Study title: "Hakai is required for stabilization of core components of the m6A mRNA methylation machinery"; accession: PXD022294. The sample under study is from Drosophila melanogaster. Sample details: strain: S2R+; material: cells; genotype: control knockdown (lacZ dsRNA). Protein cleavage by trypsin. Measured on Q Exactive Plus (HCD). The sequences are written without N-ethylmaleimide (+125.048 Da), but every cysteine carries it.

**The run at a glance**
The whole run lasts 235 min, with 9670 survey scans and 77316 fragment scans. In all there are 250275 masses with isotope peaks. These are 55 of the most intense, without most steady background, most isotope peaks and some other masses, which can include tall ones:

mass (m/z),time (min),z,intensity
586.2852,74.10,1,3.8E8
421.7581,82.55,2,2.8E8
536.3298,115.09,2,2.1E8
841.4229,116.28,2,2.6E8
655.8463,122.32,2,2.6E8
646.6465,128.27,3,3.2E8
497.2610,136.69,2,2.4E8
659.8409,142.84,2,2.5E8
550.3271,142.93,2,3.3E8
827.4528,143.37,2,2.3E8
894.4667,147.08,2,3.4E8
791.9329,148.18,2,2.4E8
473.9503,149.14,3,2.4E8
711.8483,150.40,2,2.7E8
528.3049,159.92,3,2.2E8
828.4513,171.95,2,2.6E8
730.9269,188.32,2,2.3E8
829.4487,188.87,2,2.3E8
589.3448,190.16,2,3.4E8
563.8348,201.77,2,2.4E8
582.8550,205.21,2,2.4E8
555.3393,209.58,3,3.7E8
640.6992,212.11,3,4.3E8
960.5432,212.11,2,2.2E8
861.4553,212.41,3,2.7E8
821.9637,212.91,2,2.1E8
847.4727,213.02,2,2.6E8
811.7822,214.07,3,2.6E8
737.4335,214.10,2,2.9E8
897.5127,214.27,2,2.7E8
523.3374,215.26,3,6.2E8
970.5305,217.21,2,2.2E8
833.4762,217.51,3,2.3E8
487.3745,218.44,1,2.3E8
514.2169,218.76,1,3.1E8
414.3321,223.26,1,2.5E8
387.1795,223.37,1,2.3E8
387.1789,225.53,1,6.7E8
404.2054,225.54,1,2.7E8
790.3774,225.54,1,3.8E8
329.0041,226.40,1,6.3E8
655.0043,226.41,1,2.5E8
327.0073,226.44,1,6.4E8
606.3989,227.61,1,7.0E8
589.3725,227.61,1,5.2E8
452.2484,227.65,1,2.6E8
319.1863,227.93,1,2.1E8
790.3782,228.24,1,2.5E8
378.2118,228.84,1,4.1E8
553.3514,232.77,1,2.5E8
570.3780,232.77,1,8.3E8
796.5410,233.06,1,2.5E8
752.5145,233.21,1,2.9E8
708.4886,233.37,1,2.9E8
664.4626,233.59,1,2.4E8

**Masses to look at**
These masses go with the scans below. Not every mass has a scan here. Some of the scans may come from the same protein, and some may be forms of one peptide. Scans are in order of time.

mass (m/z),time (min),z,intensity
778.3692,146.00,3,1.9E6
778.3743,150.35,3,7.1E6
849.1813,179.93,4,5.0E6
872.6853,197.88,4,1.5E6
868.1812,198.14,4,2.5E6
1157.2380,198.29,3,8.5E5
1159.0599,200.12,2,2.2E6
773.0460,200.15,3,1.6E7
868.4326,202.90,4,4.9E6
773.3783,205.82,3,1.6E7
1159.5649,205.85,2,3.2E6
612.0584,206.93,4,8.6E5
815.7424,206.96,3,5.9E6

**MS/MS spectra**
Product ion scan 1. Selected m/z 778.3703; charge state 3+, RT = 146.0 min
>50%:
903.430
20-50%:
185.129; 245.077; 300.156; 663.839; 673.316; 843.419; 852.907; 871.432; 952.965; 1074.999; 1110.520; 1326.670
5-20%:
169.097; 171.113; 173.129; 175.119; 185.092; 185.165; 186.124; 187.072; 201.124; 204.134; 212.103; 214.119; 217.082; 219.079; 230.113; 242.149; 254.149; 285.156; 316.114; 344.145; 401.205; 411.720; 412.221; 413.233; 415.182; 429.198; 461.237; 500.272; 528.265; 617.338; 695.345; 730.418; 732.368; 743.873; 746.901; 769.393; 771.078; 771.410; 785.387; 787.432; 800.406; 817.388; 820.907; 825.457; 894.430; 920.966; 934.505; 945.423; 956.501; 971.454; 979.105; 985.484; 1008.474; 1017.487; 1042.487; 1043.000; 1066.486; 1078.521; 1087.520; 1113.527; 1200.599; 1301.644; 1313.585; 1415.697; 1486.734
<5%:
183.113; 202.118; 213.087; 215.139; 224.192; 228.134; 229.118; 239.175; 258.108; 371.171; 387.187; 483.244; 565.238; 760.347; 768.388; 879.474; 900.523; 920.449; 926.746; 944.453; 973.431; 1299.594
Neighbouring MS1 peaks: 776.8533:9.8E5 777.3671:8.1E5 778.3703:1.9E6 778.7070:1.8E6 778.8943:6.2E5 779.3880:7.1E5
Top hit: LADEVTAM(ox)ANTLCELRQEGK (0.90)
Annotation:
173.129 int(VT-CO)
183.113 int(VT-H2O)
185.129 b2
186.124 y2-H2O
187.072 int(AD)
201.124 int(VT)
204.134 y2
215.139 int(TL)
217.082 int(DE-CO)
219.079 int(AM(ox))
229.118 int(EV)
230.113 int(QE-CO)
245.077 int(DE)
258.108 int(QE)
300.156 b3
316.114 int(ADE)
344.145 int(DEV)
401.205 a4
415.182 int(ADEV)
429.198 b4
461.237 y4
500.272 a5
528.265 b5
617.338 y5
730.418 y6
743.873 y12²⁺
785.387 y13-CH4SO²⁺
817.388 y13²⁺
820.907 y14-CH4SO²⁺
852.907 y14²⁺
871.432 y15-CH4SO²⁺
894.430 y15-H2O²⁺
903.430 y15²⁺
920.966 y16-CH4SO²⁺
944.453 y16-NH3²⁺
952.965 y16²⁺
985.484 y17-CH4SO²⁺
1008.474 y17-H2O²⁺
1017.487 y17²⁺
1043.000 y18-CH4SO²⁺
1066.486 y18-NH3²⁺
1074.999 y18²⁺
1078.521 y19-CH4SO²⁺
1087.520 y8
1110.520 y19²⁺
1200.599 y9
1301.644 y10
1415.697 y11
1486.734 y12

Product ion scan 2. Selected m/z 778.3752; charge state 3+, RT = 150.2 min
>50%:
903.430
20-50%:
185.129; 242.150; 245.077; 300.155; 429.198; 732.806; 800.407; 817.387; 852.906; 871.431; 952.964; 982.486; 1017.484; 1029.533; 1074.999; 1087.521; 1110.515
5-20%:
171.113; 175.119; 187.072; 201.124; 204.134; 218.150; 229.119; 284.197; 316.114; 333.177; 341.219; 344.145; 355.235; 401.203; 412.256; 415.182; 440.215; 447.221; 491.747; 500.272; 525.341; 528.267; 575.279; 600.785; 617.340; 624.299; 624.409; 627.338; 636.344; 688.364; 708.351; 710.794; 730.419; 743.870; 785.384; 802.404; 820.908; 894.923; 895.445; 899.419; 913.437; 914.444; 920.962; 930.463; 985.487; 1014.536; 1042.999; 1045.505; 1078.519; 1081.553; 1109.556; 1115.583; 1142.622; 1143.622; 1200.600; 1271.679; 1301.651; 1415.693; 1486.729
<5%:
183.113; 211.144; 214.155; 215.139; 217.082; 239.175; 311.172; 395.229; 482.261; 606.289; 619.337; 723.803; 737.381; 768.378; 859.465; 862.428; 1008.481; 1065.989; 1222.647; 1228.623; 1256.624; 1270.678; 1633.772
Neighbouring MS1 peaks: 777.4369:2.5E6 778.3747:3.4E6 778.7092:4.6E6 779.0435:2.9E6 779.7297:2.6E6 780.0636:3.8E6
The same precursor as scan 1, but 4 min later. Recurring here: scan 1's y12²⁺, y13²⁺, y14²⁺, y15²⁺, y16²⁺, y17²⁺, y18²⁺ and y19²⁺.
Top hit: LADEVTAM(ox)ANTLCELRQEGK (0.99)
Annotation:
183.113 int(VT-H2O)
185.129 b2
187.072 int(AD)
201.124 int(VT)
204.134 y2
215.139 int(TL)
217.082 int(DE-CO)
229.119 int(EV)
245.077 int(DE)
300.155 b3
316.114 int(ADE)
333.177 y3
344.145 int(DEV)
401.203 a4
415.182 int(ADEV)
429.198 b4
500.272 a5
528.267 b5
617.340 y5
708.351 y11²⁺
730.419 y6
743.870 y12²⁺
785.384 y13-CH4SO²⁺
817.387 y13²⁺
820.908 y14-CH4SO²⁺
852.906 y14²⁺
859.465 y7
871.431 y15-CH4SO²⁺
894.923 y15-NH3²⁺
903.430 y15²⁺
920.962 y16-CH4SO²⁺
952.964 y16²⁺
985.487 y17-CH4SO²⁺
1008.481 y17-H2O²⁺
1017.484 y17²⁺
1042.999 y18-CH4SO²⁺
1065.989 y18-H2O²⁺
1074.999 y18²⁺
1078.519 y19-CH4SO²⁺
1087.521 y8
1110.515 y19²⁺
1200.600 y9
1301.651 y10
1415.693 y11
1486.729 y12
1633.772 y13
Probably mixed in: AVIQLVQNIQNDAK, charge 2, m/z 777.43; its peaks: b2 171.113, y2 218.150, b3 284.197, b4 412.256, y4 447.221, b5 525.341, y5 575.279, b6 624.409, y6 688.364, y7 802.404, y8 930.463, y9 1029.533, y10 1142.622, y11 1270.678

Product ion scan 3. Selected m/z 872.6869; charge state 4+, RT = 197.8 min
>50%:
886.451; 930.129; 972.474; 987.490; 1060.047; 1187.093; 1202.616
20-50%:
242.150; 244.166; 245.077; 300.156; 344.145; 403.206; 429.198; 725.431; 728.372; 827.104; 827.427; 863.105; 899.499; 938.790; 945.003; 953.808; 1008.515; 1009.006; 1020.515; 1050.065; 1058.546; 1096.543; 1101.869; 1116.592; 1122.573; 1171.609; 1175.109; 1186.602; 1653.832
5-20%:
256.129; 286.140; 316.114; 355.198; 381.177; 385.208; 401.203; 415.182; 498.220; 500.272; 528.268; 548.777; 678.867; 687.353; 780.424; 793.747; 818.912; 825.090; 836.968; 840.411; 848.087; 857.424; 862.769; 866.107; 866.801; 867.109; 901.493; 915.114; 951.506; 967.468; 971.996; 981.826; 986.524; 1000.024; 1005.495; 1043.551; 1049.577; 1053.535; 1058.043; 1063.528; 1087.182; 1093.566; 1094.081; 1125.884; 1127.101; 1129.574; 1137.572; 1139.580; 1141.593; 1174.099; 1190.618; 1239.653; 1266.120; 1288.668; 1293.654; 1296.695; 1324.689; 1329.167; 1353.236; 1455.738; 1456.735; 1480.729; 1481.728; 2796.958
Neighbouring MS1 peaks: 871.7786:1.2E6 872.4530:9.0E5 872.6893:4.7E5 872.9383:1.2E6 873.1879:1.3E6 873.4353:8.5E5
Top hit: LADEVTAM(ox)ANTLCELRQEGKGQSPQAESLVR isolated at M+2 (0.55)
Annotation:
300.156 b3
401.203 a4
429.198 b4
500.272 a5
528.268 b5
678.867 y13²⁺
899.499 y8
986.524 y9
1171.609 y11

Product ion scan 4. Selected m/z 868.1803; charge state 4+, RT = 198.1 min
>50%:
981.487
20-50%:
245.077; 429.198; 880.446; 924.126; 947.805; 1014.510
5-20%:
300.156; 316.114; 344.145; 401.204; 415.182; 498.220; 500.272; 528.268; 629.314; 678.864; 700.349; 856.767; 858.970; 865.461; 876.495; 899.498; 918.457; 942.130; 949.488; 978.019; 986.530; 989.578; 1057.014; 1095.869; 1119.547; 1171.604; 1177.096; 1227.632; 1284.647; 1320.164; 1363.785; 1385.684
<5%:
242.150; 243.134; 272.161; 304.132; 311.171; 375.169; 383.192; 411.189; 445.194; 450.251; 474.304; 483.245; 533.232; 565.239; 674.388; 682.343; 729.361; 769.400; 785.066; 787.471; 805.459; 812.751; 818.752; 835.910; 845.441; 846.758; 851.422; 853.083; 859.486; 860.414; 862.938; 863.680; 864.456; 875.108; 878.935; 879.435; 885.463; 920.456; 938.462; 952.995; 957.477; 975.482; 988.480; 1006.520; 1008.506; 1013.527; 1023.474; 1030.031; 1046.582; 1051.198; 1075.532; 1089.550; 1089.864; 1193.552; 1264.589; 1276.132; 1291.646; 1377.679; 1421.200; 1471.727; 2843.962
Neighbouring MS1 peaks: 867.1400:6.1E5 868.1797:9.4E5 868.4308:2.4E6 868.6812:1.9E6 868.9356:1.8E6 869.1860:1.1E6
Compared with scan 2, the neutral mass is about 1136.59 Da heavier. Recurring here: scan 2's b3, b4 and b5. Moved by the same mass, divided by the ion's charge: that scan's y13²⁺ to 1385.684 (y24²⁺ here), y14²⁺ to 1421.200 (y25²⁺ here), y15²⁺ to 1471.727 (y26²⁺ here).
Top hit: LADEVTAMANTLCELRQEGKGQSPQAESLVR (0.99)
Annotation:
243.134 int(EL)
245.077 int(DE)
272.161 a3
300.156 b3
304.132 int(TAM)
316.114 int(ADE)
344.145 int(DEV)
375.169 int(TAMA)
401.204 a4
411.189 b4-H2O
415.182 int(ADEV)
429.198 b4
445.194 int(DEVT)
450.251 y8²⁺
474.304 y4
500.272 a5
528.268 b5
629.314 b6
674.388 y6
678.864 y13²⁺
682.343 b7-H2O
700.349 b7
785.066 y20³⁺
818.752 y21³⁺
856.767 y22³⁺
863.680 precursor-H2O⁴⁺
880.446 y23³⁺
885.463 y16²⁺
899.498 y8
924.126 y24³⁺
947.805 y25³⁺
981.487 y26³⁺
986.530 y9
1014.510 y27³⁺
1095.869 y29³⁺
1119.547 y30³⁺
1171.604 y11
1177.096 y20²⁺
1227.632 y21²⁺
1276.132 y22-NH3²⁺
1284.647 y22²⁺
1320.164 y23²⁺
1385.684 y24²⁺
1421.200 y25²⁺
1471.727 y26²⁺

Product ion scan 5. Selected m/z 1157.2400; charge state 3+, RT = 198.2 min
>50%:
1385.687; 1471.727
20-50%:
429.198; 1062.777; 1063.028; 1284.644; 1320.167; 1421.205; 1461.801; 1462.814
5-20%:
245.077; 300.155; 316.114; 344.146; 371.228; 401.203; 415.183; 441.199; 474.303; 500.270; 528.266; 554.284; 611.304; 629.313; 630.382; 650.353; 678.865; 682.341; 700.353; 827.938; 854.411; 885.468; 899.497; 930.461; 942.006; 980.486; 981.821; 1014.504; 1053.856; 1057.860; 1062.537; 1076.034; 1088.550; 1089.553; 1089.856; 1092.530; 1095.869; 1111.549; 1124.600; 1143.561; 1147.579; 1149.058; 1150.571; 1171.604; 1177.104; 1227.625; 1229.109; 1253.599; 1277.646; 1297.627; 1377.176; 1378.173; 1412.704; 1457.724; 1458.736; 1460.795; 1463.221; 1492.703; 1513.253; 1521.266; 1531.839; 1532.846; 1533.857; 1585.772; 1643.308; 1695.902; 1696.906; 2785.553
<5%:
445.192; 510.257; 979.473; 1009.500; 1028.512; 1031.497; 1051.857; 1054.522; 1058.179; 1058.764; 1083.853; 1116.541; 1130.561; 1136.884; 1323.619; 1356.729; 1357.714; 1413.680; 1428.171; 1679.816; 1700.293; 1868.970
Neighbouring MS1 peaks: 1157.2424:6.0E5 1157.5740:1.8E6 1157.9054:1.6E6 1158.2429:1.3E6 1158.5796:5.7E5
Same neutral mass as scan 4, in a different charge state and at about the same time. Recurring here: scan 4's y20²⁺, y21²⁺, y22²⁺, y23²⁺, y24²⁺, y25²⁺, y26²⁺ and y29³⁺.
Top hit: LADEVTAMANTLCELRQEGKGQSPQAESLVR (0.99)
Annotation:
245.077 int(DE)
300.155 b3
316.114 int(ADE)
344.146 int(DEV)
401.203 a4
415.183 int(ADEV)
429.198 b4
445.192 int(DEVT)
474.303 y4
500.270 a5
510.257 b5-H2O
528.266 b5
611.304 b6-H2O
629.313 b6
650.353 y12²⁺
678.865 y13²⁺
682.341 b7-H2O
700.353 b7
885.468 y16²⁺
899.497 y8
942.006 y17²⁺
1095.869 y29³⁺
1111.549 y19-H2O²⁺
1171.604 y11
1177.104 y20²⁺
1227.625 y21²⁺
1284.644 y22²⁺
1320.167 y23²⁺
1356.729 y13
1377.176 y24-NH3²⁺
1385.687 y24²⁺
1412.704 y25-NH3²⁺
1421.205 y25²⁺
1463.221 y26-NH3²⁺
1471.727 y26²⁺
1521.266 y27²⁺
1585.772 y28²⁺
1643.308 y29²⁺

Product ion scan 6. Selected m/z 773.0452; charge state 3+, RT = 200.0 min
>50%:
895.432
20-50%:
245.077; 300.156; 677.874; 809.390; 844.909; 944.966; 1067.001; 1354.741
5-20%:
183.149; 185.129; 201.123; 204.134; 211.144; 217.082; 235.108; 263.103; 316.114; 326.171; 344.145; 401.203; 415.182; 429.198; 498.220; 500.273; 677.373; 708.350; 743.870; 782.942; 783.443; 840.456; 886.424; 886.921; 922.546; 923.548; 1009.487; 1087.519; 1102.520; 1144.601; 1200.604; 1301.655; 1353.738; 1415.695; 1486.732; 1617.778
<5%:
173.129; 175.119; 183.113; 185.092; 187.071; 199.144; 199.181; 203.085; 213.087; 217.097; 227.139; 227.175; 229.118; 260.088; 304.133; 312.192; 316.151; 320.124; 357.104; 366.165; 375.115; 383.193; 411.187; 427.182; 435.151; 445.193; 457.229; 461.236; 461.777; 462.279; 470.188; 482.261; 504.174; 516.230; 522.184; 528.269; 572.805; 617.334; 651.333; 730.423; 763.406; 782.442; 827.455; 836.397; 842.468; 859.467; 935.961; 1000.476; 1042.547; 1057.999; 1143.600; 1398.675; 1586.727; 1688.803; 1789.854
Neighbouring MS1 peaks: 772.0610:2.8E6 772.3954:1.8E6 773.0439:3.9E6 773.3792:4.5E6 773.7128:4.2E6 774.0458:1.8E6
Against scan 1, the neutral mass is about 15.98 Da lighter. The peaks in common include scan 1's y5, y6, y8, y9, y10, y11, y12 and y12²⁺. Shifted by that mass, divided by the ion's charge: that scan's y13²⁺ to 809.390, y14²⁺ to 844.909, y15²⁺ to 895.432, y16²⁺ to 944.966, y17²⁺ to 1009.487.
Top hit: LADEVTAMANTLCELRQEGK (0.99)
Annotation:
173.129 int(VT-CO)
183.113 int(VT-H2O)
185.129 b2
187.071 int(AD)
201.123 int(VT)
203.085 int(AM)
204.134 y2
217.082 int(DE-CO)
229.118 int(EV)
245.077 int(DE)
300.156 b3
304.133 int(TAM)
316.114 int(ADE)
316.151 y3-NH3
344.145 int(DEV)
401.203 a4
411.187 b4-H2O
415.182 int(ADEV)
429.198 b4
445.193 int(DEVT)
461.236 y4
500.273 a5
528.269 b5
617.334 y5
651.333 y10²⁺
708.350 y11²⁺
730.423 y6
743.870 y12²⁺
809.390 y13²⁺
836.397 y14-NH3²⁺
844.909 y14²⁺
859.467 y7
886.424 y15-H2O²⁺
886.921 y15-NH3²⁺
895.432 y15²⁺
935.961 y16-H2O²⁺
944.966 y16²⁺
1000.476 y17-H2O²⁺
1009.487 y17²⁺
1057.999 y18-H2O²⁺
1067.001 y18²⁺
1087.519 y8
1102.520 y19²⁺
1200.604 y9
1301.655 y10
1398.675 y11-NH3
1415.695 y11
1486.732 y12
1617.778 y13
1688.803 y14
1789.854 y15

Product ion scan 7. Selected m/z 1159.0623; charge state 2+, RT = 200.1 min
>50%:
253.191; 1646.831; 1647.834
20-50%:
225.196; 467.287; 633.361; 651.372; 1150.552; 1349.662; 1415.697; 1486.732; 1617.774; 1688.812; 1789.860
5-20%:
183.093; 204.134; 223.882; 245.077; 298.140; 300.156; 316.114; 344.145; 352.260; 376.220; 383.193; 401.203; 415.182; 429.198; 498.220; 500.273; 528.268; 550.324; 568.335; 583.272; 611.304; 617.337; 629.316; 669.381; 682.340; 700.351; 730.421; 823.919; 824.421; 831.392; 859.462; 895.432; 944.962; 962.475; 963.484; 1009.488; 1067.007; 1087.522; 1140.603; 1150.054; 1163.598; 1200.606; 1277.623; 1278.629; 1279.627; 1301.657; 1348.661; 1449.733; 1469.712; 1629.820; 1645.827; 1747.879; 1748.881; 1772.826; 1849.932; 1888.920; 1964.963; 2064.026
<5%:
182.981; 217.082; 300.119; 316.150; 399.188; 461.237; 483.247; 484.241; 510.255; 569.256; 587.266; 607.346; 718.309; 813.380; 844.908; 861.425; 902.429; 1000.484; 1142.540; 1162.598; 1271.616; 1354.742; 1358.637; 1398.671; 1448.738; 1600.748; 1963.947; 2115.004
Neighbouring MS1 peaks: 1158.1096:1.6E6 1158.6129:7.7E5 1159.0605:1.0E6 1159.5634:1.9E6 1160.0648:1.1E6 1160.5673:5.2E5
Same neutral mass as scan 6, at another charge and at about the same time. Recurring here: scan 6's y13, y14, y14²⁺, y15, y15²⁺, y16²⁺, y17²⁺ and y18²⁺.
Top hit: LADEVTAMANTLCELRQEGK (0.99)
Annotation:
204.134 y2
300.156 b3
316.114 int(ADE)
316.150 y3-NH3
344.145 int(DEV)
401.203 a4
415.182 int(ADEV)
429.198 b4
461.237 y4
500.273 a5
510.255 b5-H2O
528.268 b5
611.304 b6-H2O
617.337 y5
629.316 b6
682.340 b7-H2O
700.351 b7
730.421 y6
813.380 b8-H2O
831.392 b8
844.908 y14²⁺
859.462 y7
895.432 y15²⁺
902.429 b9
944.962 y16²⁺
1000.484 y17-H2O²⁺
1009.488 y17²⁺
1067.007 y18²⁺
1087.522 y8
1150.054 precursor-H2O²⁺
1150.552 precursor-NH3²⁺
1200.606 y9
1301.657 y10
1398.671 y11-NH3
1415.697 y11
1469.712 y12-NH3
1486.732 y12
1600.748 y13-NH3
1617.774 y13
1688.812 y14
1772.826 y15-NH3
1789.860 y15
1888.920 y16
2115.004 y18-H2O

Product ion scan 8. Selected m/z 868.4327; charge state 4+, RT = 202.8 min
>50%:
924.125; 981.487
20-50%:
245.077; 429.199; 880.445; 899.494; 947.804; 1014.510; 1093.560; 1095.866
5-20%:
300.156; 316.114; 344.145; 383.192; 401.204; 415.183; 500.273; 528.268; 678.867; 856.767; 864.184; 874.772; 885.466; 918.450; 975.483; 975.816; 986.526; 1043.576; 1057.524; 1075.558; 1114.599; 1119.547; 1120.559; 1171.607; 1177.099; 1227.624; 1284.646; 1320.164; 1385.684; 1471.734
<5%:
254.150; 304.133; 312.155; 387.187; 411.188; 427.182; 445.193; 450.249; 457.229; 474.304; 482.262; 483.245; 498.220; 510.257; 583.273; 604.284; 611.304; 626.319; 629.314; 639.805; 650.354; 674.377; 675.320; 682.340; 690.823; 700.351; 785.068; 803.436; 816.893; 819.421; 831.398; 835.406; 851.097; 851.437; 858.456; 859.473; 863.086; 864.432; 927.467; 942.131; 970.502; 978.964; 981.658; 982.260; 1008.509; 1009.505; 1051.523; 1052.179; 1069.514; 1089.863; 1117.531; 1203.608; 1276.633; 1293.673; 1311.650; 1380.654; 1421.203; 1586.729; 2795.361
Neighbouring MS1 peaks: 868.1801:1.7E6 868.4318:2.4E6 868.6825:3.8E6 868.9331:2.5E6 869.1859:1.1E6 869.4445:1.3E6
Top hit: LADEVTAMANTLCELRQEGKGQSPQAESLVR isolated at M+1 (0.99)
Annotation:
245.077 int(DE)
300.156 b3
304.133 int(TAM)
316.114 int(ADE)
344.145 int(DEV)
401.204 a4
411.188 b4-H2O
415.183 int(ADEV)
429.199 b4
445.193 int(DEVT)
450.249 y8²⁺
474.304 y4
500.273 a5
510.257 b5-H2O
528.268 b5
611.304 b6-H2O
629.314 b6
650.354 y12²⁺
674.377 y6
678.867 y13²⁺
682.340 b7-H2O
700.351 b7
785.068 y20³⁺
831.398 b8
856.767 y22³⁺
880.445 y23³⁺
885.466 y16²⁺
899.494 y8
924.125 y24³⁺
947.804 y25³⁺
981.487 y26³⁺
986.526 y9
1014.510 y27³⁺
1057.524 y28³⁺
1095.866 y29³⁺
1119.547 y30³⁺
1120.559 y19²⁺
1171.607 y11
1177.099 y20²⁺
1227.624 y21²⁺
1284.646 y22²⁺
1311.650 y23-NH3²⁺
1320.164 y23²⁺
1385.684 y24²⁺
1421.203 y25²⁺
1471.734 y26²⁺

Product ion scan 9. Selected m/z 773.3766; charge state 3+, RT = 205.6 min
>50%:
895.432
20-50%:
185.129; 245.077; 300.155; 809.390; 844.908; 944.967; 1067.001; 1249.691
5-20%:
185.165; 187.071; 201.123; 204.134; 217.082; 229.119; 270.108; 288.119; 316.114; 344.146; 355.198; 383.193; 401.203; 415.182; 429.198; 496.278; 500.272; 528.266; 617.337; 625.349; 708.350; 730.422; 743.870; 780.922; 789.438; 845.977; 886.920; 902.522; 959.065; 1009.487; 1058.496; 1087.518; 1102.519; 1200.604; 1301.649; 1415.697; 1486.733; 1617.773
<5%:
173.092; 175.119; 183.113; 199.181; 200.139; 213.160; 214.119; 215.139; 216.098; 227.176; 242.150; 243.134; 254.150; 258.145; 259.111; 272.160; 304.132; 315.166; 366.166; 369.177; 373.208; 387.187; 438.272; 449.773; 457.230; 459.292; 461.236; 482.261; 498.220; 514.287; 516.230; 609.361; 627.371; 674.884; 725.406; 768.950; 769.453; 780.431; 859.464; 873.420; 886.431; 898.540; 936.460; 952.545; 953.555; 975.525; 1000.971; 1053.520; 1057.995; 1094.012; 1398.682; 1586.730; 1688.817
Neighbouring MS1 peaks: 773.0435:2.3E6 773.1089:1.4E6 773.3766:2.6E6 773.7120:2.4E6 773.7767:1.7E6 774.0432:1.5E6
Top hit: LADEVTAMANTLCELRQEGK isolated at M+1 (0.99)
Annotation:
173.092 int(TA)
183.113 int(VT-H2O)
185.129 b2
187.071 int(AD)
201.123 int(VT)
204.134 y2
215.139 int(TL)
216.098 int(NT)
217.082 int(DE-CO)
229.119 int(EV)
243.134 int(EL)
245.077 int(DE)
272.160 a3
300.155 b3
304.132 int(TAM)
315.166 y3-H2O
316.114 int(ADE)
344.146 int(DEV)
401.203 a4
415.182 int(ADEV)
429.198 b4
461.236 y4
500.272 a5
528.266 b5
617.337 y5
708.350 y11²⁺
730.422 y6
743.870 y12²⁺
809.390 y13²⁺
844.908 y14²⁺
859.464 y7
886.431 y15-H2O²⁺
886.920 y15-NH3²⁺
895.432 y15²⁺
936.460 y16-NH3²⁺
944.967 y16²⁺
1000.971 y17-NH3²⁺
1009.487 y17²⁺
1057.995 y18-H2O²⁺
1058.496 y18-NH3²⁺
1067.001 y18²⁺
1087.518 y8
1094.012 y19-NH3²⁺
1102.519 y19²⁺
1200.604 y9
1301.649 y10
1415.697 y11
1486.733 y12
1617.773 y13
1688.817 y14

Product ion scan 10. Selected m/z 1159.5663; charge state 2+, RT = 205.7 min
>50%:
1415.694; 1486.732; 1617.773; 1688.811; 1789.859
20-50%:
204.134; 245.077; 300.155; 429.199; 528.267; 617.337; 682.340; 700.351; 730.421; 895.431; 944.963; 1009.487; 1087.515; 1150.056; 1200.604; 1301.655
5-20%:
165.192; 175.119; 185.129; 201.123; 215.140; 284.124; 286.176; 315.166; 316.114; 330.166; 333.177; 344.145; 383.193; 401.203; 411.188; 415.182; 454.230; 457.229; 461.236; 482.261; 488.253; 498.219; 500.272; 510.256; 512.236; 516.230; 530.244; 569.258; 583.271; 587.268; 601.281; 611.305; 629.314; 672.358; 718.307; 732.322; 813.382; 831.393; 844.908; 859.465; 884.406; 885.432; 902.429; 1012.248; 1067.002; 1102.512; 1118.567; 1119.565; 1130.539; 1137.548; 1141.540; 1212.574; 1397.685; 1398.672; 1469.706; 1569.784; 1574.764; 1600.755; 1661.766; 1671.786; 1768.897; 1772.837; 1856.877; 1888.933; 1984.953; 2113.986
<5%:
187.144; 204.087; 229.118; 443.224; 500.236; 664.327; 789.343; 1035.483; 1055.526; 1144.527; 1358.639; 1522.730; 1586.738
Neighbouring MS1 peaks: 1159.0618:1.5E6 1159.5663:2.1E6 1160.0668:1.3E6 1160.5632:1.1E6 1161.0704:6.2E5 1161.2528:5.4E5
Top hit: LADEVTAMANTLCELRQEGK isolated at M+1 (0.99)
Annotation:
185.129 b2
187.144 int(TL-CO)
201.123 int(VT)
204.134 y2
215.140 int(TL)
229.118 int(EV)
245.077 int(DE)
300.155 b3
315.166 y3-H2O
316.114 int(ADE)
330.166 int(EVT)
333.177 y3
344.145 int(DEV)
401.203 a4
411.188 b4-H2O
415.182 int(ADEV)
429.199 b4
443.224 y4-H2O
461.236 y4
500.272 a5
510.256 b5-H2O
528.267 b5
611.305 b6-H2O
617.337 y5
629.314 b6
672.358 a7
682.340 b7-H2O
700.351 b7
730.421 y6
813.382 b8-H2O
831.393 b8
844.908 y14²⁺
859.465 y7
895.431 y15²⁺
902.429 b9
944.963 y16²⁺
1009.487 y17²⁺
1067.002 y18²⁺
1087.515 y8
1102.512 y19²⁺
1150.056 precursor-H2O²⁺
1200.604 y9
1301.655 y10
1397.685 y11-H2O
1398.672 y11-NH3
1415.694 y11
1469.706 y12-NH3
1486.732 y12
1600.755 y13-NH3
1617.773 y13
1671.786 y14-NH3
1688.811 y14
1772.837 y15-NH3
1789.859 y15
1856.877 b16
1888.933 y16
1984.953 b17
2113.986 b18

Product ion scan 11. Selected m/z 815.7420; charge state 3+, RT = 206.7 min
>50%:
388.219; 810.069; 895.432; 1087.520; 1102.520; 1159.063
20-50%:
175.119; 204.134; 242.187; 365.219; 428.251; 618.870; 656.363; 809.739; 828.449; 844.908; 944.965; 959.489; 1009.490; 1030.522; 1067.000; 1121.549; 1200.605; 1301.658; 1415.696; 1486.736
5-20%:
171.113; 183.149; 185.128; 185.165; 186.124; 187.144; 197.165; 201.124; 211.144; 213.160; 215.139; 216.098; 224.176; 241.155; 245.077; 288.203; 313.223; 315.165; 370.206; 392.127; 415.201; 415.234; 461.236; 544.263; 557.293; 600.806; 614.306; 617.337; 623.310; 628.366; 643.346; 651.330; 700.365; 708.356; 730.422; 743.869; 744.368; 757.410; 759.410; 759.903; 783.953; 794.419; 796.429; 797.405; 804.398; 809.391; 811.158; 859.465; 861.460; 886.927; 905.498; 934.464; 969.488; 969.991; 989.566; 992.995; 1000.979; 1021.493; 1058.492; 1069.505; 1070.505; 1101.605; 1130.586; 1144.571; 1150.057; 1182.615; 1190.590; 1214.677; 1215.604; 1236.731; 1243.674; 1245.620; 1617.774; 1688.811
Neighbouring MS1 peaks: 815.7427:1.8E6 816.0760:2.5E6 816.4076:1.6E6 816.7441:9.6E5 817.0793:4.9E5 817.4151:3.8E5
Relative to scan 6, the neutral mass is about 128.09 Da heavier. Recurring here: scan 6's y13²⁺, y14, y14²⁺, y15²⁺, y16²⁺, y17²⁺, y18²⁺ and y19²⁺. Shifted by that mass: that scan's b2 to 313.223 (b3 here), b3 to 428.251 (b4 here), b4 to 557.293 (b5 here), b5 to 656.363 (b6 here).
Top hit: KLADEVTAMANTLCELRQEGK (0.99)
Annotation:
185.128 int(LA)
186.124 y2-H2O
187.144 int(TL-CO)
201.124 int(VT)
204.134 y2
215.139 int(TL)
216.098 int(NT)
224.176 b2-H2O
242.187 b2
245.077 int(DE)
313.223 b3
315.165 y3-H2O
370.206 b7-H2O²⁺
428.251 b4
461.236 y4
544.263 y8²⁺
557.293 b5
600.806 y9²⁺
614.306 b12-H2O²⁺
617.337 y5
623.310 b12²⁺
628.366 a6
651.330 y10²⁺
656.363 b6
708.356 y11²⁺
730.422 y6
743.869 y12²⁺
744.368 y12²⁺ iso1
757.410 b7
809.391 y13²⁺
809.739 precursor-H2O³⁺
810.069 precursor-NH3³⁺
828.449 b8
844.908 y14²⁺
859.465 y7
886.927 y15-NH3²⁺
895.432 y15²⁺
944.965 y16²⁺
959.489 b9
992.995 b17²⁺
1000.979 y17-NH3²⁺
1009.490 y17²⁺
1030.522 b10
1058.492 y18-NH3²⁺
1067.000 y18²⁺
1069.505 y8-H2O
1070.505 y8-H2O iso1
1087.520 y8
1102.520 y19²⁺
1121.549 b19²⁺
1144.571 b11
1150.057 b20²⁺
1159.063 y20²⁺
1200.605 y9
1245.620 b12
1301.658 y10
1415.696 y11
1486.736 y12
1617.774 y13
1688.811 y14

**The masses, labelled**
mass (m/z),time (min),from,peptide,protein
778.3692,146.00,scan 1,LADEVTAM(ox)ANTLCELRQEGK,Vinc
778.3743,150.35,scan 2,LADEVTAM(ox)ANTLCELRQEGK,Vinc
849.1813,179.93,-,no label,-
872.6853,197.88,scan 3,LADEVTAM(ox)ANTLCELRQEGKGQSPQAESLVR isolated at M+2 (uncertain),"Vinc, if the peptide is right"
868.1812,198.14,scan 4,LADEVTAMANTLCELRQEGKGQSPQAESLVR,Vinc
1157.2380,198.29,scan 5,LADEVTAMANTLCELRQEGKGQSPQAESLVR,Vinc
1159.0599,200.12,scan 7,LADEVTAMANTLCELRQEGK,Vinc
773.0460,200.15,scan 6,LADEVTAMANTLCELRQEGK,Vinc
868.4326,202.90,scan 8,LADEVTAMANTLCELRQEGKGQSPQAESLVR isolated at M+1,Vinc
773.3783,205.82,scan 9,LADEVTAMANTLCELRQEGK isolated at M+1,Vinc
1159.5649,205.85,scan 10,LADEVTAMANTLCELRQEGK isolated at M+1,Vinc
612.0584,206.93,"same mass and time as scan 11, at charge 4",KLADEVTAMANTLCELRQEGK,Vinc
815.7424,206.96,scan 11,KLADEVTAMANTLCELRQEGK,Vinc

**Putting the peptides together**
- Scans 1, 2, 4, 5, 6, 7, 8, 9, 10 and 11: 3 peptides of Vinculin (Vinc, O46037). These scans cover residues 322-353 of its 961 residues. Scan 3 may belong here too.